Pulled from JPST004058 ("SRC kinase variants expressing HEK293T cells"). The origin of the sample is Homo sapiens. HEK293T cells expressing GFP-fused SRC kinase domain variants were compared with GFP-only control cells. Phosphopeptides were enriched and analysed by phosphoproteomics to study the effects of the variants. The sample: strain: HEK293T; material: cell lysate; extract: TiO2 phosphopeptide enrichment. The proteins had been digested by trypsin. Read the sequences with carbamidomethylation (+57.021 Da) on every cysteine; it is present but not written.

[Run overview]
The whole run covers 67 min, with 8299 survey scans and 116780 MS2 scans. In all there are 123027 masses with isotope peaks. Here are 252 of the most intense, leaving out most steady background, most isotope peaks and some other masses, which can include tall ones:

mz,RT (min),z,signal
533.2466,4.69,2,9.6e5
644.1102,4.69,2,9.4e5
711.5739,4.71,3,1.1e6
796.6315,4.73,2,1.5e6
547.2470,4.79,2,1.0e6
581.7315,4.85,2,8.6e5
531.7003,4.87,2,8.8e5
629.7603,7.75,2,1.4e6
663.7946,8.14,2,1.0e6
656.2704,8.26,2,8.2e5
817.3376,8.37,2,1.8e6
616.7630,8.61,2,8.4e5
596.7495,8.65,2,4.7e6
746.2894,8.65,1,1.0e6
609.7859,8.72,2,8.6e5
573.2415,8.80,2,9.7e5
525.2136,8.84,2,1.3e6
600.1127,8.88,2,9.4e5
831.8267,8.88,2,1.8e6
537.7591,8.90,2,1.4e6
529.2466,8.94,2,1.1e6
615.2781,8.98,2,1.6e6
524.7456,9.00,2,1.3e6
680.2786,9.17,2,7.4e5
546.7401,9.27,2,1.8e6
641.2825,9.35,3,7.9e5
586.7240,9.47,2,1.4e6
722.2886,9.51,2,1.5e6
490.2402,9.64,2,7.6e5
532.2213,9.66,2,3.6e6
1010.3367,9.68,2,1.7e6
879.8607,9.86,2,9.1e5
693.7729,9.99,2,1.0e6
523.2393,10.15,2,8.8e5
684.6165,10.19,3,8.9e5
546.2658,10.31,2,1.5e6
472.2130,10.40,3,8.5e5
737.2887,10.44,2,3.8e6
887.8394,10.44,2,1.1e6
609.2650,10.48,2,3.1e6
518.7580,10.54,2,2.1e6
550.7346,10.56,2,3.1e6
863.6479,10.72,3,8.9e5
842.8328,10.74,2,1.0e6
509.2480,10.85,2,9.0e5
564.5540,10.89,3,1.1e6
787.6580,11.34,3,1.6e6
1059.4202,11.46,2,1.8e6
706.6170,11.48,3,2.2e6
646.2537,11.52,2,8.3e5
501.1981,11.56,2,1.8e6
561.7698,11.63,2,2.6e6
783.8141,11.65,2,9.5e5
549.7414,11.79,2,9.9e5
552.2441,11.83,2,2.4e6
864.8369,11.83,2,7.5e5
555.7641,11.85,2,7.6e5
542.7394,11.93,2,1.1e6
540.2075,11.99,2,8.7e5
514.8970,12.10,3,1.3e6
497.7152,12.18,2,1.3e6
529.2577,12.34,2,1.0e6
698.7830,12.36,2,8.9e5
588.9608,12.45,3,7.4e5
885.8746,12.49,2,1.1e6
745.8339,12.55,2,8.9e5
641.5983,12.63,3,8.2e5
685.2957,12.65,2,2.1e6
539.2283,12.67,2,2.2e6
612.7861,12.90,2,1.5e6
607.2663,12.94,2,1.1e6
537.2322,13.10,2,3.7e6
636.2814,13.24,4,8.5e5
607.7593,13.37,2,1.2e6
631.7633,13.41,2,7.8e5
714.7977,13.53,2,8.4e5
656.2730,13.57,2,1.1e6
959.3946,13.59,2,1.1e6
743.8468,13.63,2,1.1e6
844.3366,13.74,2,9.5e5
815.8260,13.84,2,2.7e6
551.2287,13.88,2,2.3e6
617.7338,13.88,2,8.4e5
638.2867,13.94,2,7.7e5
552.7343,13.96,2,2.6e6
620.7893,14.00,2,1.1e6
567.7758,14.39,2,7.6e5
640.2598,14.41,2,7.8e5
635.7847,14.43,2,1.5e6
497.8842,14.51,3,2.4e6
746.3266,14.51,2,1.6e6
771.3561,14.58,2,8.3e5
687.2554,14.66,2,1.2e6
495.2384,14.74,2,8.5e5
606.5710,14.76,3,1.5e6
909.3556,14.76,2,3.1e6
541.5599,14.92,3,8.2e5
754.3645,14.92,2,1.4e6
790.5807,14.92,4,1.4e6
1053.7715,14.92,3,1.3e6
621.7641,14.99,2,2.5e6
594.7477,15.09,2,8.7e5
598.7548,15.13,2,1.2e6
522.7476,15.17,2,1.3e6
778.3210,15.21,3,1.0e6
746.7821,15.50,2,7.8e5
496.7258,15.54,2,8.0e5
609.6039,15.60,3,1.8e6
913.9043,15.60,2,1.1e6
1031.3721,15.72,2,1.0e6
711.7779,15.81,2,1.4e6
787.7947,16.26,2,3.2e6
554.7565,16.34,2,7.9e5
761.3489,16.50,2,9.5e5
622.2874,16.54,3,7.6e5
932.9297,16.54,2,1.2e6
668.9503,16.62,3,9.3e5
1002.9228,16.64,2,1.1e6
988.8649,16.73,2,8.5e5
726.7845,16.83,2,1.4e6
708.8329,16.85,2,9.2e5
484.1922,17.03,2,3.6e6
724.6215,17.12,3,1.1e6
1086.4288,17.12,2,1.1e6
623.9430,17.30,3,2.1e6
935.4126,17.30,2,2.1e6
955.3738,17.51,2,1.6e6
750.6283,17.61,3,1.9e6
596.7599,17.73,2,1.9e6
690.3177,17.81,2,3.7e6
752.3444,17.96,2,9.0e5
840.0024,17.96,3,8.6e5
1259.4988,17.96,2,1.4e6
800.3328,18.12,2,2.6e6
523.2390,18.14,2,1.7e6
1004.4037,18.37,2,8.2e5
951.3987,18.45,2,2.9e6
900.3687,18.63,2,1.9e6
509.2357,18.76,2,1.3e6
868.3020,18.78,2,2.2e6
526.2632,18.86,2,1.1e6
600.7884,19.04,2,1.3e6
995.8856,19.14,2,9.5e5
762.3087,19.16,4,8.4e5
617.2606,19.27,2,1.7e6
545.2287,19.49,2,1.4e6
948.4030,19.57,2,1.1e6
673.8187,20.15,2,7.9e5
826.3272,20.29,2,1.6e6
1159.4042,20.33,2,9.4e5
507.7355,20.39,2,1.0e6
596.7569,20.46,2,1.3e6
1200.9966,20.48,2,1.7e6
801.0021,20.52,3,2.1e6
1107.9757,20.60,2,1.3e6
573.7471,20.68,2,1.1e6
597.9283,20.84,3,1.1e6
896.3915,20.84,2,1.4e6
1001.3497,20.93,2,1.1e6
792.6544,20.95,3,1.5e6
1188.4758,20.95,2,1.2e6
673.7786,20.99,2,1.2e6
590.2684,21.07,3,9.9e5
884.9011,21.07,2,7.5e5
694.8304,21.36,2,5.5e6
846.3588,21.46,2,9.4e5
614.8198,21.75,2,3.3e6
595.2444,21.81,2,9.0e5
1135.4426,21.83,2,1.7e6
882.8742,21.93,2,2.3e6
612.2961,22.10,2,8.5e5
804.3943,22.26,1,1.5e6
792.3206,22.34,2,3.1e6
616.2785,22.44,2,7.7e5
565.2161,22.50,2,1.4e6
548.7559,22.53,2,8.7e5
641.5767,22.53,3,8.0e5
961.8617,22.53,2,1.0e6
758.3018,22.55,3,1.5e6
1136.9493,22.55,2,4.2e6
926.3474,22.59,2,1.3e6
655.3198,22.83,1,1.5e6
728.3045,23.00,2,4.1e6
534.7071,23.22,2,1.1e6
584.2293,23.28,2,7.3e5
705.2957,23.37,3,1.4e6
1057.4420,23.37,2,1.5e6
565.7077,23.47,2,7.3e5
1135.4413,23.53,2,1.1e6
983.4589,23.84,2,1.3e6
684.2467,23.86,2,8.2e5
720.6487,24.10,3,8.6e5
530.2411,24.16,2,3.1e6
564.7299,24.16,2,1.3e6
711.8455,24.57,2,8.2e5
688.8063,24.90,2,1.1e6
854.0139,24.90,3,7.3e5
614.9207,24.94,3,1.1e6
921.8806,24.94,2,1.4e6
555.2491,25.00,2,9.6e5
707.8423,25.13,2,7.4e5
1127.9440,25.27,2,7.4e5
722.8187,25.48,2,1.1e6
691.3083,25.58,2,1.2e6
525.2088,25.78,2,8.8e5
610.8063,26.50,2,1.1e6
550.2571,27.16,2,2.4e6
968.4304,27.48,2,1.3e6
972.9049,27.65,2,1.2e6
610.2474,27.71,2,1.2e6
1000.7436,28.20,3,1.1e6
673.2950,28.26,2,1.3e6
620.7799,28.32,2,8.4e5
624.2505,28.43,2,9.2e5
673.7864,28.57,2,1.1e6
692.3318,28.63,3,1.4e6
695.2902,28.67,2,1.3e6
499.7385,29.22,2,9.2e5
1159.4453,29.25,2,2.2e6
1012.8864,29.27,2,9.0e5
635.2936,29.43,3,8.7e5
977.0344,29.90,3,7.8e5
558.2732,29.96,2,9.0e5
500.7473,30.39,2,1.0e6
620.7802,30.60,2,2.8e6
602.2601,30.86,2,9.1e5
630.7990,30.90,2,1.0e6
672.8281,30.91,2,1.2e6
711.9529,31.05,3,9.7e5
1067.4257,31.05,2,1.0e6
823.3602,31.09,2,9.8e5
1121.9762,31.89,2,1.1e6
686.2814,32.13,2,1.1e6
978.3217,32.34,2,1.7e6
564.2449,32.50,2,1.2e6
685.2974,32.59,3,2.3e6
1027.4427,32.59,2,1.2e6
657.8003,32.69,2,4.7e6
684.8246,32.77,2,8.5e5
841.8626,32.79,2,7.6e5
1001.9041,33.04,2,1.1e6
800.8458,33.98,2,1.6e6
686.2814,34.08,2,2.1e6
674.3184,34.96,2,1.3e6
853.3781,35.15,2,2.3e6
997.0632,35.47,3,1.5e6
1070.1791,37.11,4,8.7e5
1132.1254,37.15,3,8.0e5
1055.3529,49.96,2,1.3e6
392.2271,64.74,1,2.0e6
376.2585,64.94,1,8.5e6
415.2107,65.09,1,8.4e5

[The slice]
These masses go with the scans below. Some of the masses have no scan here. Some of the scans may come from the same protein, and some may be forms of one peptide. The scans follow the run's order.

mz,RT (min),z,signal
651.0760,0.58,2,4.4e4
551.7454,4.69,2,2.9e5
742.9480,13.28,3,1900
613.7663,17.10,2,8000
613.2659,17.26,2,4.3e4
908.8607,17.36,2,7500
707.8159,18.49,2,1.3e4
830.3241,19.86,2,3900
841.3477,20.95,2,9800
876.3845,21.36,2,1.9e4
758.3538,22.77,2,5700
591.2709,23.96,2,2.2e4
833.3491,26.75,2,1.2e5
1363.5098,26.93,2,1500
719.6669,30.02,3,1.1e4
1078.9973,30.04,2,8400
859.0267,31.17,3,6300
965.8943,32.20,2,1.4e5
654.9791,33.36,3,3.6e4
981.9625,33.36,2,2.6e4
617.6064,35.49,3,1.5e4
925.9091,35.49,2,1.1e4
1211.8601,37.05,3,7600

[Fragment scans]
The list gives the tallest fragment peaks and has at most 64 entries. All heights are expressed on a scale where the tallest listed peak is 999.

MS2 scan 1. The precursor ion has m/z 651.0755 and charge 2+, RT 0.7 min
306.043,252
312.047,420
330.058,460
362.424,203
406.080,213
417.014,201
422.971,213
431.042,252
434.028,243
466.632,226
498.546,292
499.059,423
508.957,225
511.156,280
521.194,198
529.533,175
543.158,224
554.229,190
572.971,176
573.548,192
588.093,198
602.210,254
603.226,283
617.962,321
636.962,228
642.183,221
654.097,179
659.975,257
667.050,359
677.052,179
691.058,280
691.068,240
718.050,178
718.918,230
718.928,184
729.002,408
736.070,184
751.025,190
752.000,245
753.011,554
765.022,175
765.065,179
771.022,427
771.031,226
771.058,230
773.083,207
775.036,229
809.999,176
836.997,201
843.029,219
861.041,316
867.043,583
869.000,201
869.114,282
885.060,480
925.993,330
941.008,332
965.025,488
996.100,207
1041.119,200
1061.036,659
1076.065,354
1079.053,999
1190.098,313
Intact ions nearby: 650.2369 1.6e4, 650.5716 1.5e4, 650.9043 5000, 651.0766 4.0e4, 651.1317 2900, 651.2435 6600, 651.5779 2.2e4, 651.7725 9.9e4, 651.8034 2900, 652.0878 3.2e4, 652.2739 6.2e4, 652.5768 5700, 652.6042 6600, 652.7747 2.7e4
Peaks accounted for: no assignments
Assignment: unidentified

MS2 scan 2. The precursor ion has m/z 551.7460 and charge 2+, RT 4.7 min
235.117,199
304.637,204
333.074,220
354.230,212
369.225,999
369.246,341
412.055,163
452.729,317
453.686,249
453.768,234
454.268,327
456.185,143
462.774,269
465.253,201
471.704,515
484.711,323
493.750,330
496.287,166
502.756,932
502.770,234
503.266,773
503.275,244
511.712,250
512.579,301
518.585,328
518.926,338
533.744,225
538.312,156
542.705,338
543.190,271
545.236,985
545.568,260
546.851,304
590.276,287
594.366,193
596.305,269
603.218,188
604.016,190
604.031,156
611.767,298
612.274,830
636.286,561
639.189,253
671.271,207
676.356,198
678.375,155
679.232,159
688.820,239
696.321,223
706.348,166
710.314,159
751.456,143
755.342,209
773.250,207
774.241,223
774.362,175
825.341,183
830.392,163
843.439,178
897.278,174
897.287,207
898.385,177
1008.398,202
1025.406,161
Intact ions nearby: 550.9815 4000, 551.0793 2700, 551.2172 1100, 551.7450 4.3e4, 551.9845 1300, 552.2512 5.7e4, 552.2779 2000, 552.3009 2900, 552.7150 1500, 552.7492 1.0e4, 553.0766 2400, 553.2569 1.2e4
Peaks accounted for: no assignments
Assignment: unknown

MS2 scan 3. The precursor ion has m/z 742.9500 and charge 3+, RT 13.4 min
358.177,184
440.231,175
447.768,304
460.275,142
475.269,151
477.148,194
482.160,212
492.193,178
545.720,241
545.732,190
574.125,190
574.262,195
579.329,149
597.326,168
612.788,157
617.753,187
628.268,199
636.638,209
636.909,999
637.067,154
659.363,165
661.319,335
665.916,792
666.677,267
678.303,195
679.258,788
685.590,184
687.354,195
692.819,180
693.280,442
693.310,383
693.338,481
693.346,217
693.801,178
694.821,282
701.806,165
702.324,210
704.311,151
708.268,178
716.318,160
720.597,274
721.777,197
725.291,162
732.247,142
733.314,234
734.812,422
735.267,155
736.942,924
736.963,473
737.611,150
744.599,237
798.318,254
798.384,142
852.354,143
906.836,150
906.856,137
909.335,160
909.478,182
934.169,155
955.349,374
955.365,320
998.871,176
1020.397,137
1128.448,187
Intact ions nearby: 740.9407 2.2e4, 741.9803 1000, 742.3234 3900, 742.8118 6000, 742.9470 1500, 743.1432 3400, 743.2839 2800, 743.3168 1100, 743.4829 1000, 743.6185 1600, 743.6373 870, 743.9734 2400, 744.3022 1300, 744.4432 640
Peaks accounted for: no assignments
Assignment: unidentified

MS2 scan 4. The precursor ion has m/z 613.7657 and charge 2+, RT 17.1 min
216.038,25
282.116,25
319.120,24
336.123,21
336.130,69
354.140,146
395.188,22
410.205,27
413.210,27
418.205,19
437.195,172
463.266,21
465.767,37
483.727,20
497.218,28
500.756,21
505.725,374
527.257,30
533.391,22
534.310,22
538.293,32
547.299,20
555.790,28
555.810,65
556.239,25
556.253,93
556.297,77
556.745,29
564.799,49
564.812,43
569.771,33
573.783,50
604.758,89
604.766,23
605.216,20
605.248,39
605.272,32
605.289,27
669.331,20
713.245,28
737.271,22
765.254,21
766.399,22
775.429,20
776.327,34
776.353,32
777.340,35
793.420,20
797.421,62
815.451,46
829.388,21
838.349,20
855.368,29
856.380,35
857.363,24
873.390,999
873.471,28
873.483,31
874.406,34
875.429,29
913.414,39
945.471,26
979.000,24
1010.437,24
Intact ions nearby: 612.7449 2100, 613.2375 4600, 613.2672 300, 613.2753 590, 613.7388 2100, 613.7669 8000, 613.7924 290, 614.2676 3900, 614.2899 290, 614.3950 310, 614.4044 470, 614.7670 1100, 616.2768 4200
Peaks accounted for:
- y6, 776.33
- y7, 873.39
- y7^2, 437.20
- y8, 1010.44
- y8^2, 505.73
- y9^2, 556.25
- b3, 354.14
- b6, 765.25
- y7-18, 855.37
- y8-17^2, 497.22
- b3-18, 336.13
- precursor-18^2, 604.76
- precursor-17^2, 605.25
Assignment: DTHPY(ph)ASLSR
Confidence: 99%
Source protein: Small ribosomal subunit protein uS5m (MRPS5, P82675)

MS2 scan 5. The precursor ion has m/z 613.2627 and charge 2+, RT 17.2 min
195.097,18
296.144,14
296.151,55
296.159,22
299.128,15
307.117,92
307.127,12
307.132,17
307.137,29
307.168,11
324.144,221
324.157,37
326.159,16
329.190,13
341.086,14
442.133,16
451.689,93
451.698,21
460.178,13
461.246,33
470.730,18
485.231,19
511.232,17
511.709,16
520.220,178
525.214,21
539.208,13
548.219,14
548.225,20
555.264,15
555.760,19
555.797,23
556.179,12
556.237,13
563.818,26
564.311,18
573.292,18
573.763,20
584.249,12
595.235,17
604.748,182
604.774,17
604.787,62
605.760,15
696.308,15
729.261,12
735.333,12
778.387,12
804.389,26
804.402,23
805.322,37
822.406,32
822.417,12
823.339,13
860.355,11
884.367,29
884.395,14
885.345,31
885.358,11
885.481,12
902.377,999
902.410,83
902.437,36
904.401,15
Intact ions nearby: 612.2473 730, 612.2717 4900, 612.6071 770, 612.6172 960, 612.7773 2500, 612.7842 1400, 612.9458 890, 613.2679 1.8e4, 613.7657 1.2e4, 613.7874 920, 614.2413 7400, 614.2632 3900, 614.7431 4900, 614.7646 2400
Peaks accounted for:
- y4, 461.25
- y6, 805.32
- y7, 902.38
- y7^2, 451.69
- y8^2, 520.22
- b2, 324.14
- y3-18, 329.19
- y7-18, 884.37
- y7-17, 885.35
- y8-17^2, 511.71
- a2, 296.15
- precursor-17^2, 604.75
- int(PY(ph)), 341.09
- int(PY(ph)TN), 556.18
Assignment: WHPY(ph)TNTAR
Confidence: 95%
Source protein: U3 small nucleolar ribonucleoprotein protein IMP4 (IMP4, Q96G21)

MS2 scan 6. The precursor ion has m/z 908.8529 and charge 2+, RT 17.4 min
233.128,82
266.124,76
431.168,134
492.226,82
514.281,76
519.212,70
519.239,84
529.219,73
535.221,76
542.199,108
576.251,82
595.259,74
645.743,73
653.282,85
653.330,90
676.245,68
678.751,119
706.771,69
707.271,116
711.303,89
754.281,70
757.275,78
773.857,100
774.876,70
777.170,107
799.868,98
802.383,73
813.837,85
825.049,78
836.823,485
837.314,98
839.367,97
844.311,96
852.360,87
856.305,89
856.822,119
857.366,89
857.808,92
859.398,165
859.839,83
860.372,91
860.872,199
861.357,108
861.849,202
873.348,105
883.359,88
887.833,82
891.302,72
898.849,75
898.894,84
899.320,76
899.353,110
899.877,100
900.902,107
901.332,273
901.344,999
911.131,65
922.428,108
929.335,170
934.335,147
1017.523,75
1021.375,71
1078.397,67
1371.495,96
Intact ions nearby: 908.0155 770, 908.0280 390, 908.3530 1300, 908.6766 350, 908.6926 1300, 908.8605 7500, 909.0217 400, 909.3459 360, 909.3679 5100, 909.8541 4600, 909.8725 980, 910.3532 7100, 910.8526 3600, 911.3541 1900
Peaks accounted for:
- y6, 676.25
- y10, 934.34
- y11, 1021.38
- y12, 1078.40
- y16^2, 706.77
- y18^2, 836.82
- b10, 883.36
- y16^2 isotope, 707.27
Assignment: GSPYGGGYGSGGGSGGY(ph)GSR
Confidence: 90%
Source protein: Heterogeneous nuclear ribonucleoprotein A3 (HNRNPA3, P51991)

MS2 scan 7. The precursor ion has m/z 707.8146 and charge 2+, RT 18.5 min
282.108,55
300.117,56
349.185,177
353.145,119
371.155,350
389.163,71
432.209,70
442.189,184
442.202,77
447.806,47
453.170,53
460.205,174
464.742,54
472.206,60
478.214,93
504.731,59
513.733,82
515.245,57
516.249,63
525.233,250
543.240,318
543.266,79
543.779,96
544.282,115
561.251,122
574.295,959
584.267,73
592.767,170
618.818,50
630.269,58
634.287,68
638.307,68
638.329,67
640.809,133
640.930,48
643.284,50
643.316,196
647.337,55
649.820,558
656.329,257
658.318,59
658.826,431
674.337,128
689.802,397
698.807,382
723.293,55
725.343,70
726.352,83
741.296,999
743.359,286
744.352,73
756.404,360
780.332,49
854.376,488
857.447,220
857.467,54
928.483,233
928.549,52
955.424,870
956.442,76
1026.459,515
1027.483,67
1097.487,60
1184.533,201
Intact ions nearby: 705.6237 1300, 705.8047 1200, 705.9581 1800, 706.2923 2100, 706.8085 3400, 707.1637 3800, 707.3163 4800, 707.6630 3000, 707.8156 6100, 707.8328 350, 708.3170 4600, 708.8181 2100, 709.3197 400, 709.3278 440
Peaks accounted for:
- y3, 349.19
- y6, 574.30
- y7, 741.30
- y7^2, 371.16
- y8, 854.38
- y9, 955.42
- y9^2, 478.21
- y10, 1026.46
- y10^2, 513.73
- y11, 1097.49
- y12, 1184.53
- y12^2, 592.77
- y13^2, 643.28
- b4, 389.16
- b5, 460.21
- b6, 561.25
- b7, 674.34
- y7-98, 643.32
- y7-18, 723.29
- y8-98, 756.40
- y9-98, 857.45
- y10-98, 928.48
- y10-98^2, 464.74
- y10-18^2, 504.73
- y12-98^2, 543.78
- y13-18^2, 634.29
- b3-18, 300.12
- b5-18, 442.19
- b6-18, 543.24
- b7-18, 656.33
- b8-98, 743.36
- a5, 432.21
- precursor-98^2, 658.83
- precursor-18^2, 698.81
- y12-98^2 isotope, 544.28
Assignment: ETSAATLS(ph)PGASSR
Confidence: 99%
Source protein: Testis-expressed protein 264 (TEX264, Q9Y6I9)

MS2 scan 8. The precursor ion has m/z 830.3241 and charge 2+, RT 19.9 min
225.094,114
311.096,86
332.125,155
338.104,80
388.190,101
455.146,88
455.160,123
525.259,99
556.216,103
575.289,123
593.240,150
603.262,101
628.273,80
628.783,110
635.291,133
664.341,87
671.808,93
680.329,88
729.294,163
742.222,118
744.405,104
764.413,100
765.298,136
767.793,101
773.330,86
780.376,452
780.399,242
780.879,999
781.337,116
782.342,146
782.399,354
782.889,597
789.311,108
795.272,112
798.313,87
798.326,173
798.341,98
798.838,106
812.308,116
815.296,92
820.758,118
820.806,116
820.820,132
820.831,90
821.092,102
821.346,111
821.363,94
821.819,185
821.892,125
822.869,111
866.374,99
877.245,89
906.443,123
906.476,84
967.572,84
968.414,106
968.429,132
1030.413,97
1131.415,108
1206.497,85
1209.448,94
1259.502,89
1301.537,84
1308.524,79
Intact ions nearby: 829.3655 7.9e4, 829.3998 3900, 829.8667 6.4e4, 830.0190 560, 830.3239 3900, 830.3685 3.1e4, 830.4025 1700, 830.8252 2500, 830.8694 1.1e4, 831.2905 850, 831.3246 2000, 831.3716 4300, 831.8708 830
Peaks accounted for:
- y5, 795.27
- y11^2, 729.29
- b4, 455.15
- precursor-98^2, 781.34
- precursor-64^2, 798.33
- precursor-17^2, 821.82
Assignment: SDDHPDVVY(ph)ETM(ox)R
Confidence: 85%
Source protein: DCC-interacting protein 13-alpha (APPL1, Q9UKG1)

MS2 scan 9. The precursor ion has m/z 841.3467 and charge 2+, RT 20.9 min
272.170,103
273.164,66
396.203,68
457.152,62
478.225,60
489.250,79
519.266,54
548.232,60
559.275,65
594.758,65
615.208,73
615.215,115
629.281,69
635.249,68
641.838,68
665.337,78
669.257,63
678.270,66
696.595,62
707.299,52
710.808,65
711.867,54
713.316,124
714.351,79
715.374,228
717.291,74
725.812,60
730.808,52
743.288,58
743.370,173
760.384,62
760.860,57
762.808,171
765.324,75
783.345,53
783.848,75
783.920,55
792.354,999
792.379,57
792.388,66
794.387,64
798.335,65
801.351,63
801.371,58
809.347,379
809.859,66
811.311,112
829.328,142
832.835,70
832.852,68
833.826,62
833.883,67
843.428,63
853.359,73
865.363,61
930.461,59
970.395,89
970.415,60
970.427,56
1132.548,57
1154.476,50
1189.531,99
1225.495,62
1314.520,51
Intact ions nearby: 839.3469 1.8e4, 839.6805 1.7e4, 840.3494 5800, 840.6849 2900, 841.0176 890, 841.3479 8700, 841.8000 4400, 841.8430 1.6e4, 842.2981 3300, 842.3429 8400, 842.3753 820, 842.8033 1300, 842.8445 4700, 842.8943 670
Peaks accounted for:
- y2, 272.17
- y7, 853.36
- y10^2, 594.76
- y11^2, 678.27
- b8, 829.33
- y11-98^2, 629.28
- y11-18^2, 669.26
- y13-98^2, 713.32
- b8-18, 811.31
- b12-18, 1225.50
- precursor-98^2, 792.35
- precursor-17^2, 832.84
Assignment: SAPAS(ph)PTHPGLM(ox)S(ph)PR
Confidence: 75%
Lower-ranked matches: SAPASPT(ph)HPGLM(ox)S(ph)PR (10%)
Source protein: Forkhead box protein K1 (FOXK1, P85037)

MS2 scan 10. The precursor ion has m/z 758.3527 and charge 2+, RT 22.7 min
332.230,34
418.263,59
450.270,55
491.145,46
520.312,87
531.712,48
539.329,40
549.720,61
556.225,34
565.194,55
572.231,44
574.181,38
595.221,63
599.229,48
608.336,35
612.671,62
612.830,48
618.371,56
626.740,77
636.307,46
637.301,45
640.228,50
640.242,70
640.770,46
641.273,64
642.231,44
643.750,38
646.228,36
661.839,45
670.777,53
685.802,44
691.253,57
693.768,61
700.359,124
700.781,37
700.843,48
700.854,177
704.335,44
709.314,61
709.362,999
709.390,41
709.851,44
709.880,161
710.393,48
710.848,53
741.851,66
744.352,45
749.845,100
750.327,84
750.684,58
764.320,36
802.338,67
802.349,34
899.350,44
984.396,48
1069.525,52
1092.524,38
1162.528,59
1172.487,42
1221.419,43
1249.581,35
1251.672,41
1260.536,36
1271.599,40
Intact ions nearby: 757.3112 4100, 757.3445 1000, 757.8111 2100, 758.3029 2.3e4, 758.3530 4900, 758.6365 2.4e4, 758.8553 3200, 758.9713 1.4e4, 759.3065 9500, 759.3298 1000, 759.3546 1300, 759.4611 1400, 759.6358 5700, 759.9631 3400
Peaks accounted for:
- y4, 418.26
- y6, 618.37
- y10, 1092.52
- b5, 640.23
- b9^2, 549.72
- y12-17^2, 685.80
- b11-18^2, 640.77
- b11-17^2, 641.27
- b12-98, 1271.60
- b12-98^2, 636.31
- precursor-98^2, 709.36
- precursor-17^2, 749.85
Assignment: KQS(ph)TDEEVTSLAK
Confidence: 70%
Lower-ranked matches: KQST(ph)DEEVTSLAK (20%)
Source protein: Transcription elongation factor A protein 1 (TCEA1, P23193)

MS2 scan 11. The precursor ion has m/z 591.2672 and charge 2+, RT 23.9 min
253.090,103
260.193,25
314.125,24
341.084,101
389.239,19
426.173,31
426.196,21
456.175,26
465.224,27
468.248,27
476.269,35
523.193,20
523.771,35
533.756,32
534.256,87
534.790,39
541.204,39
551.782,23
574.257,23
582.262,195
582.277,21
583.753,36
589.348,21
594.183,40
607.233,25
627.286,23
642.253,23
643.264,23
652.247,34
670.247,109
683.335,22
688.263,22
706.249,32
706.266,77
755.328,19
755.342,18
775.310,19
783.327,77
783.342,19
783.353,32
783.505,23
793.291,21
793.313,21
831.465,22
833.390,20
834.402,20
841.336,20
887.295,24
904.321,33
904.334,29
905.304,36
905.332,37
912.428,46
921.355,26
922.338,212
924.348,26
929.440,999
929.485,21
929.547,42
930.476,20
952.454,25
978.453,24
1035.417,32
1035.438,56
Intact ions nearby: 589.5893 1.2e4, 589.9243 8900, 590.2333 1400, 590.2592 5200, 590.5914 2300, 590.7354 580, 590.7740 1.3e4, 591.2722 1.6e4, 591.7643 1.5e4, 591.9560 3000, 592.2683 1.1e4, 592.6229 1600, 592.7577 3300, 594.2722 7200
Peaks accounted for:
- y2, 260.19
- y3, 389.24
- y4, 476.27
- y5, 589.35
- y7, 929.44
- y7^2, 465.22
- y8^2, 533.76
- b2, 253.09
- b5, 706.27
- b6, 793.29
- b7, 922.34
- b8, 1035.42
- y7-17, 912.43
- b5-18, 688.26
- b7-18, 904.32
- precursor-18^2, 582.26
- int(PY(ph)IS), 541.20
- int(PY(ph)ISE), 670.25
- int(PY(ph)ISEI), 783.33
- b7-18 isotope, 905.33
Assignment: DHPY(ph)ISEIK
Confidence: 99%
Source protein: N-lysine methyltransferase SMYD2 (SMYD2, Q9NRG4)

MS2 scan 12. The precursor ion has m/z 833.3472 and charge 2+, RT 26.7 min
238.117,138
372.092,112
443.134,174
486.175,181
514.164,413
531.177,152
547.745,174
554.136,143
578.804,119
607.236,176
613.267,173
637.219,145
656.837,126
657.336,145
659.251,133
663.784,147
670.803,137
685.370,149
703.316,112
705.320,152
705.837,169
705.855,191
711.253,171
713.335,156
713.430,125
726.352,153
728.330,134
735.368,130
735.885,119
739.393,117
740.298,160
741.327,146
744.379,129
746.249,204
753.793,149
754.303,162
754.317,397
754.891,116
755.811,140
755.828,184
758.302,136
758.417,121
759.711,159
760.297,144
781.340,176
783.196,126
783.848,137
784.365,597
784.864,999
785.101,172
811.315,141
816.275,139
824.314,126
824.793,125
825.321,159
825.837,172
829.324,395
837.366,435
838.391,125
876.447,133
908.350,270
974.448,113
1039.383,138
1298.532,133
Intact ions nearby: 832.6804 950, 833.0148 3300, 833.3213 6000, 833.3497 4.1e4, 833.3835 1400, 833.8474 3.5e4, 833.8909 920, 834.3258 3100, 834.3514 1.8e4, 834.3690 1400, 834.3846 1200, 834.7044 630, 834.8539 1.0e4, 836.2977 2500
Peaks accounted for:
- y7, 837.37
- y13^2, 754.32
- b8, 829.32
- y7-98, 739.39
- y8-98, 876.45
- y13-98^2, 705.32
- b3-18, 238.12
- b8-18, 811.32
- b9-18, 908.35
- precursor-98^2, 784.37
- precursor-98^2 isotope, 784.86
Assignment: SAPAS(ph)PTHPGLMS(ph)PR
Confidence: 30%
Lower-ranked matches: SAPASPT(ph)HPGLMS(ph)PR (30%)
Source protein: Forkhead box protein K1 (FOXK1, P85037), if the peptide is right

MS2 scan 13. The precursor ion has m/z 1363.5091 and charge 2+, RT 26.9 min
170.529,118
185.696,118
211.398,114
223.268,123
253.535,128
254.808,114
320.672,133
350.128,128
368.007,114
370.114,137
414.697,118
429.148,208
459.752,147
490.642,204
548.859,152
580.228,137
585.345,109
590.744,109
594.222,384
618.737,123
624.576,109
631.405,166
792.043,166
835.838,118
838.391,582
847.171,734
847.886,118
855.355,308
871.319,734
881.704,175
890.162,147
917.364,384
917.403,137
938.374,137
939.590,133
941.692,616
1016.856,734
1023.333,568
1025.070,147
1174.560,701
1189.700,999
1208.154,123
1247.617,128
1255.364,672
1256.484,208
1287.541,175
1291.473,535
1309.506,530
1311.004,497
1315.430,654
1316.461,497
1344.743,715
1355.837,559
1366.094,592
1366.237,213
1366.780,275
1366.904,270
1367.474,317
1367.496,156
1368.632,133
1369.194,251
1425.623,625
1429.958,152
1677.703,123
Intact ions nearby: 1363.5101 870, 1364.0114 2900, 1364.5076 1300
Peaks accounted for:
- y3, 429.15
- y9, 917.36
- y27^2, 1291.47
- b7, 594.22
- b10, 871.32
Assignment: GSYGGGDGGYNGFGGDGGNYGGGPGYSS(ph)R
Confidence: 30%
Lower-ranked matches: GSYGGGDGGYNGFGGDGGNYGGGPGYS(ph)SR (25%)
Source protein: Heterogeneous nuclear ribonucleoprotein A3 (HNRNPA3, P51991), if the peptide is right

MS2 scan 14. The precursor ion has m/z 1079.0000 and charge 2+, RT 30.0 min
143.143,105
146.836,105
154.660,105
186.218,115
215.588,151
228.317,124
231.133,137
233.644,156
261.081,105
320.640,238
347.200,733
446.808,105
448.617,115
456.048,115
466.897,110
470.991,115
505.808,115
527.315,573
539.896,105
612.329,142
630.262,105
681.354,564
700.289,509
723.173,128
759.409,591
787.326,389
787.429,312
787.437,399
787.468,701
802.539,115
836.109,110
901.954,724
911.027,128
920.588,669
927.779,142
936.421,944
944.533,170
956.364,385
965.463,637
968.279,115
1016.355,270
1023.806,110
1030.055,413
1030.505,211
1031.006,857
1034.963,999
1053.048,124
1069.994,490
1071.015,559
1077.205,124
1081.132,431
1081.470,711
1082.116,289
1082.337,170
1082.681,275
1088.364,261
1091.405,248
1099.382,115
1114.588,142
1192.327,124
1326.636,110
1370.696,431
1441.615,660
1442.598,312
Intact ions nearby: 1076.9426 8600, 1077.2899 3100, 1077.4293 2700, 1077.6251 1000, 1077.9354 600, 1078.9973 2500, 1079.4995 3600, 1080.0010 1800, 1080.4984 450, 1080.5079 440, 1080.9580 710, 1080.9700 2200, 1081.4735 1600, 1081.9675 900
Peaks accounted for:
- y3, 347.20
- y7, 787.44
- y12, 1370.70
- b5, 700.29
- b6, 787.33
- b12, 1441.62
- precursor-18^2, 1069.99
Assignment: ARQY(ph)TSPEEIDAQLQAEK
Confidence: 60%
Source protein: 28 kDa heat- and acid-stable phosphoprotein (PDAP1, Q13442), if the peptide is right

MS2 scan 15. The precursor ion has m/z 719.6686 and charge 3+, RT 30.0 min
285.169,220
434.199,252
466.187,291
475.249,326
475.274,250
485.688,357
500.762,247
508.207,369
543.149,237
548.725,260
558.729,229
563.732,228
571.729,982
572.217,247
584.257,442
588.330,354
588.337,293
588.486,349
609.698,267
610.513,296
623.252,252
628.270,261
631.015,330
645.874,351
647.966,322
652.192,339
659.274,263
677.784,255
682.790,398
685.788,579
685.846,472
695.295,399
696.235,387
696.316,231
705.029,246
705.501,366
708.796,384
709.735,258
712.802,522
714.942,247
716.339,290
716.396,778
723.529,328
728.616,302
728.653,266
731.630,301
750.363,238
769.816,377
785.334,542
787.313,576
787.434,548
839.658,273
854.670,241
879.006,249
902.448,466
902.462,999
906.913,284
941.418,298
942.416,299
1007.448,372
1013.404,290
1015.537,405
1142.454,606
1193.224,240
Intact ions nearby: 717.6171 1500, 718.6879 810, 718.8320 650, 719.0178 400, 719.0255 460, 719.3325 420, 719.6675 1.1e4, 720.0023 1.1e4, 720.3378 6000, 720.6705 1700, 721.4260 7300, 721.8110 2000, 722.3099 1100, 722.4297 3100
Peaks accounted for:
- y4, 475.25
- y5, 588.34
- y6, 716.40
- y7, 787.43
- y8, 902.46
- y9, 1015.54
- y12^2, 685.85
- b6, 787.31
- b8, 1013.40
- b9, 1142.45
- b9^2, 571.73
- b10^2, 628.27
- b11^2, 685.79
- b13^2, 785.33
- b16^2, 941.42
- b12-17^2, 712.80
- int(PEEID), 584.26
Assignment: ARQY(ph)TSPEEIDAQLQAEK
Confidence: 99%
Source protein: 28 kDa heat- and acid-stable phosphoprotein (PDAP1, Q13442)

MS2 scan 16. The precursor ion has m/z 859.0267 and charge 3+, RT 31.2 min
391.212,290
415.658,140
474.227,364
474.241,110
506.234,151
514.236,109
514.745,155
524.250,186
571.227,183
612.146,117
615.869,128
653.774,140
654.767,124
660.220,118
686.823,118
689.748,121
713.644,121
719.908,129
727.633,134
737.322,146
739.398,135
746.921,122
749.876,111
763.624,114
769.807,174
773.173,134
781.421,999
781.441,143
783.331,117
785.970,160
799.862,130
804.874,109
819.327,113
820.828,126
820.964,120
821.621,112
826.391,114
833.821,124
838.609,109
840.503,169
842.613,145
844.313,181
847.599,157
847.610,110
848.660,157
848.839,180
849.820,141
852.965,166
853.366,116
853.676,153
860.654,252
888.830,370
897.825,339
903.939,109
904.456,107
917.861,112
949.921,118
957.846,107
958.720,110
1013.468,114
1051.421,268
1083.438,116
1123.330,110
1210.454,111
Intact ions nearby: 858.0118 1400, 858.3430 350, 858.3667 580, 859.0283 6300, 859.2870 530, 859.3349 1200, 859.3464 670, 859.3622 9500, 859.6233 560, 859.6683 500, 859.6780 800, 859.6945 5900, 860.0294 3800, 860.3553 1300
Peaks accounted for: no assignments
Assignment: no reliable match

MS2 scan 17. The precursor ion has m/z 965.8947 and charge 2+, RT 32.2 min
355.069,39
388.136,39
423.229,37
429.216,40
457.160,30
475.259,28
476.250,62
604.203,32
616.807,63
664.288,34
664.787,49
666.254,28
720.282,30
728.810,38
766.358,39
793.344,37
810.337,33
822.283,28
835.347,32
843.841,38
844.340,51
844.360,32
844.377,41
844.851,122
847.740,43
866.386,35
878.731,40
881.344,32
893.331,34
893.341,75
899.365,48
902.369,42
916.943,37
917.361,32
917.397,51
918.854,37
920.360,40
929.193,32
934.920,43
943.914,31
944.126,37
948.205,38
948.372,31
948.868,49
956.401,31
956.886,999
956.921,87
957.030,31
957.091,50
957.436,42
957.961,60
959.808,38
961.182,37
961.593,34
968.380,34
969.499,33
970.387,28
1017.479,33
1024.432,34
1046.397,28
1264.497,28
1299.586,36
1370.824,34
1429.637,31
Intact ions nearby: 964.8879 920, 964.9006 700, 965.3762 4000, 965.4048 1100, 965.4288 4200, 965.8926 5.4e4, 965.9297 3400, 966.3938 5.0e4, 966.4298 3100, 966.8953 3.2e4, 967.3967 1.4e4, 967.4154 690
Peaks accounted for:
- y3, 423.23
- y4, 666.25
- y9^2, 664.29
- y10^2, 728.81
- y11^2, 793.34
- y12^2, 843.84
- b5, 604.20
- y6-17, 920.36
- y12-17^2, 835.35
- b4-18, 457.16
- precursor-18^2, 956.89
- y9^2 isotope, 664.79
- y12^2 isotope, 844.34
Assignment: EDTEEYNLRDY(ph)FEK
Confidence: 75%
Lower-ranked matches: EDTEEY(ph)NLRDYFEK (15%)
Source protein: Heterogeneous nuclear ribonucleoprotein A3 (HNRNPA3, P51991)

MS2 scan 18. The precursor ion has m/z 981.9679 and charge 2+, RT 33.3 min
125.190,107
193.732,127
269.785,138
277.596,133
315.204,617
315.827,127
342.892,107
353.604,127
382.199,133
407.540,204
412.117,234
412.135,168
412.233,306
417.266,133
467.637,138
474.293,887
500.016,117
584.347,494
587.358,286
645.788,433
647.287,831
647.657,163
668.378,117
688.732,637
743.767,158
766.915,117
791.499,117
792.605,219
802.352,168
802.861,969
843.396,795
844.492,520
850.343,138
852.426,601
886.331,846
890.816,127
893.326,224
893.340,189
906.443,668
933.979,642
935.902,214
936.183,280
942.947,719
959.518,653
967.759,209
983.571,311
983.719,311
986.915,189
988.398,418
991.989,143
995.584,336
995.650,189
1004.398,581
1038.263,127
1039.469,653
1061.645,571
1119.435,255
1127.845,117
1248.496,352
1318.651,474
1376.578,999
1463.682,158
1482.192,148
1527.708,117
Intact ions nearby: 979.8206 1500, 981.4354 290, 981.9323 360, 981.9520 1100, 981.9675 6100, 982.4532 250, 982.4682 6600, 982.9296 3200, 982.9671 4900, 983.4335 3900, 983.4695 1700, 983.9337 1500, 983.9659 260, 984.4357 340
Peaks accounted for:
- y7, 1004.40
- y8, 1119.44
- y10, 1376.58
- y13^2, 802.35
- b6, 587.36
- b8, 844.49
- b9, 959.52
- b12, 1318.65
- y6-17, 886.33
Assignment: IFVGGIKEDTEEY(ph)NLR
Confidence: 90%
Source protein: Heterogeneous nuclear ribonucleoprotein A3 (HNRNPA3, P51991)

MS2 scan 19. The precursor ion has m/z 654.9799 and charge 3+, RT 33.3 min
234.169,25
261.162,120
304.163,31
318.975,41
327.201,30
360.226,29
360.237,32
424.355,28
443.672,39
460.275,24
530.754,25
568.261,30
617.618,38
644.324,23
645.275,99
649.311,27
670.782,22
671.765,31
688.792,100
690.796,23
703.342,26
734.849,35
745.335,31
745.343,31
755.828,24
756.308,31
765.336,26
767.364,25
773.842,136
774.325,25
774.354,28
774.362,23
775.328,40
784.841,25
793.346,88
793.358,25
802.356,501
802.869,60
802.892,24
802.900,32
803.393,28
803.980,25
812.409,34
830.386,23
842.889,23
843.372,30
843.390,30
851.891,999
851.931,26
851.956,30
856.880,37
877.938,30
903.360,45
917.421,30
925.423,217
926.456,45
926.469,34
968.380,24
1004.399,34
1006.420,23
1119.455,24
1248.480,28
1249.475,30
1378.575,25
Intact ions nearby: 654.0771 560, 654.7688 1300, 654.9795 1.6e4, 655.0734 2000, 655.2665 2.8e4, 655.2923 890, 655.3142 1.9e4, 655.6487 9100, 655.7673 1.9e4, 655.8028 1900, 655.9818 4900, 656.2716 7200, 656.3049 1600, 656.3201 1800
The same neutral mass as scan 18, in a different charge state and at about the same time. The peaks in common include scan 18's y7, y8 and y13^2.
Peaks accounted for:
- y4, 645.28
- y5, 774.33
- y6, 903.36
- y7, 1004.40
- y8, 1119.46
- y9, 1248.48
- y10^2, 688.79
- y11^2, 745.34
- y12^2, 773.84
- y13^2, 802.36
- y14^2, 851.89
- y14^3, 568.26
- y15^2, 925.42
- b2, 261.16
- b3, 360.23
- y5-18, 756.31
- y6-17^2, 443.67
- y12-17^2, 765.34
- y13-18^2, 793.35
- y14-18^2, 842.89
- y14-17^2, 843.37
- precursor-17^3, 649.31
- int(VGGI), 327.20
- y14-18^2 isotope, 843.39
- y9 isotope, 1249.48
Assignment: IFVGGIKEDTEEY(ph)NLR
Confidence: 99%
Source protein: Heterogeneous nuclear ribonucleoprotein A3 (HNRNPA3, P51991)

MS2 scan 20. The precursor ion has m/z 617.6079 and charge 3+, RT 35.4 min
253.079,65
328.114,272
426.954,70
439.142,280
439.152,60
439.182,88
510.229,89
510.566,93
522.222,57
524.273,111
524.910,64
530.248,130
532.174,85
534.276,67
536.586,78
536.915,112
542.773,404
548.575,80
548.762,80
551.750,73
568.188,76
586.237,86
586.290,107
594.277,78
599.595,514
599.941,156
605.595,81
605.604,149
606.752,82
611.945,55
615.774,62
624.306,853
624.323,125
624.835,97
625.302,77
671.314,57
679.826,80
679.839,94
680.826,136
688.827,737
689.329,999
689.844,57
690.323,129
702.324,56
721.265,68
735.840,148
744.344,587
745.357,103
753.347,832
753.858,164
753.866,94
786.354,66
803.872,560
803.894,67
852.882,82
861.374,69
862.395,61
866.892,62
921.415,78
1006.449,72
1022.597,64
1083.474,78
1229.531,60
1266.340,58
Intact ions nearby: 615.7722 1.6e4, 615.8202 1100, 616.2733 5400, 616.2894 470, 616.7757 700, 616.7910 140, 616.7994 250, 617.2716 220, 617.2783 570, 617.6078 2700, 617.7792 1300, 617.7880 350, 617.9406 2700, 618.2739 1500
Peaks accounted for:
- y4, 586.29
- y8^2, 542.77
- y9^2, 624.31
- y10^2, 688.83
- y11^2, 753.35
- y12^2, 803.87
- y10-18^2, 679.83
- y11-18^2, 744.34
- b3-18, 328.11
- y10^2 isotope, 689.33
Assignment: EDTEEYNLRDYFEK
Confidence: 99%
Source protein: Heterogeneous nuclear ribonucleoprotein A3 (HNRNPA3, P51991)

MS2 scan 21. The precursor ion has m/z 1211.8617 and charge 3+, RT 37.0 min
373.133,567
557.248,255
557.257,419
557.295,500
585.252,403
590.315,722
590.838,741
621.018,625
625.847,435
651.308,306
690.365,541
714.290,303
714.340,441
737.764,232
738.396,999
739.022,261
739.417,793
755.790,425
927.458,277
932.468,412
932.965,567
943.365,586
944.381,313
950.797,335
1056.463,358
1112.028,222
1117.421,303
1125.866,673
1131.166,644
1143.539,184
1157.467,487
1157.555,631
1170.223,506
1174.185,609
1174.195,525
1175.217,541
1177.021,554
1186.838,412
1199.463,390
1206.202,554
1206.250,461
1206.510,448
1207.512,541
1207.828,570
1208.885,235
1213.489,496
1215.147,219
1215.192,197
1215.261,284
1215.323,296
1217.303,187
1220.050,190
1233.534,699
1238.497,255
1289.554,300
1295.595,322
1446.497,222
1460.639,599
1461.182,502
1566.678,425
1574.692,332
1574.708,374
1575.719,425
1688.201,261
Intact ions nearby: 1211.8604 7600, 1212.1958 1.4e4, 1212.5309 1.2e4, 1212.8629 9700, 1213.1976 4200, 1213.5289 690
Peaks accounted for:
- y11^2, 590.32
- y12^2, 625.85
- y14^2, 738.40
- y22^2, 1289.55
- y25^2, 1460.64
- y27^2, 1574.69
- y29^3, 1131.17
- b5, 585.25
- b6, 714.29
- b8, 943.37
- b9, 1056.46
- a5, 557.26
- precursor-17^3, 1206.20
- int(EQD), 373.13
- int(PQAPQE), 651.31
Assignment: (ac)-AEQDVENDLLDY(ph)DEEEEPQAPQESTPAPPKK
Confidence: 90%
Source protein: ATP-dependent RNA helicase DDX39A (DDX39A, O00148)

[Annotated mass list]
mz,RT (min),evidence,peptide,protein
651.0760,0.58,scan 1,unknown,-
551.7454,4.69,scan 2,unknown,-
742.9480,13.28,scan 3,unknown,-
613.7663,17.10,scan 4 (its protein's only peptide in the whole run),DTHPY(ph)ASLSR,MRPS5 (rests on one peptide)
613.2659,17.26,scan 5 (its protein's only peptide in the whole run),WHPY(ph)TNTAR,IMP4 (rests on one peptide)
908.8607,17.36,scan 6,GSPYGGGYGSGGGSGGY(ph)GSR,HNRNPA3
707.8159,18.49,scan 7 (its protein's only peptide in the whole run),ETSAATLS(ph)PGASSR,TEX264 (rests on one peptide)
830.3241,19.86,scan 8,SDDHPDVVY(ph)ETM(ox)R,APPL1
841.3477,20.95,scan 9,SAPAS(ph)PTHPGLM(ox)S(ph)PR (site uncertain),FOXK1
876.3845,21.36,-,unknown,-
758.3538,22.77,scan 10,KQS(ph)TDEEVTSLAK (site uncertain),TCEA1
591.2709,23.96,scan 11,DHPY(ph)ISEIK,SMYD2
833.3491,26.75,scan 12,SAPAS(ph)PTHPGLMS(ph)PR (only a guess),"FOXK1, if the peptide is right"
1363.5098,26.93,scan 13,GSYGGGDGGYNGFGGDGGNYGGGPGYSS(ph)R (only a guess),"HNRNPA3, if the peptide is right"
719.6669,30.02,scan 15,ARQY(ph)TSPEEIDAQLQAEK,PDAP1
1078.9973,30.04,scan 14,ARQY(ph)TSPEEIDAQLQAEK (uncertain),"PDAP1, if the peptide is right"
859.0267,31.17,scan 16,unknown,-
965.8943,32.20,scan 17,EDTEEYNLRDY(ph)FEK (site uncertain),HNRNPA3
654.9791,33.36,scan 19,IFVGGIKEDTEEY(ph)NLR,HNRNPA3
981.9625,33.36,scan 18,IFVGGIKEDTEEY(ph)NLR,HNRNPA3
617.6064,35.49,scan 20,EDTEEYNLRDYFEK,HNRNPA3
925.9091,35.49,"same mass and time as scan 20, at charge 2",EDTEEYNLRDYFEK,HNRNPA3
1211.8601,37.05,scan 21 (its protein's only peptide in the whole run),(ac)-AEQDVENDLLDY(ph)DEEEEPQAPQESTPAPPKK,DDX39A (rests on one peptide)

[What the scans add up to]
- Scans 6, 17, 18, 19 and 20: 3 peptides of Heterogeneous nuclear ribonucleoprotein A3 (HNRNPA3, P51991). These scans cover residues 128-148 and 357-376 of its 378 residues. Scan 13 may belong here too.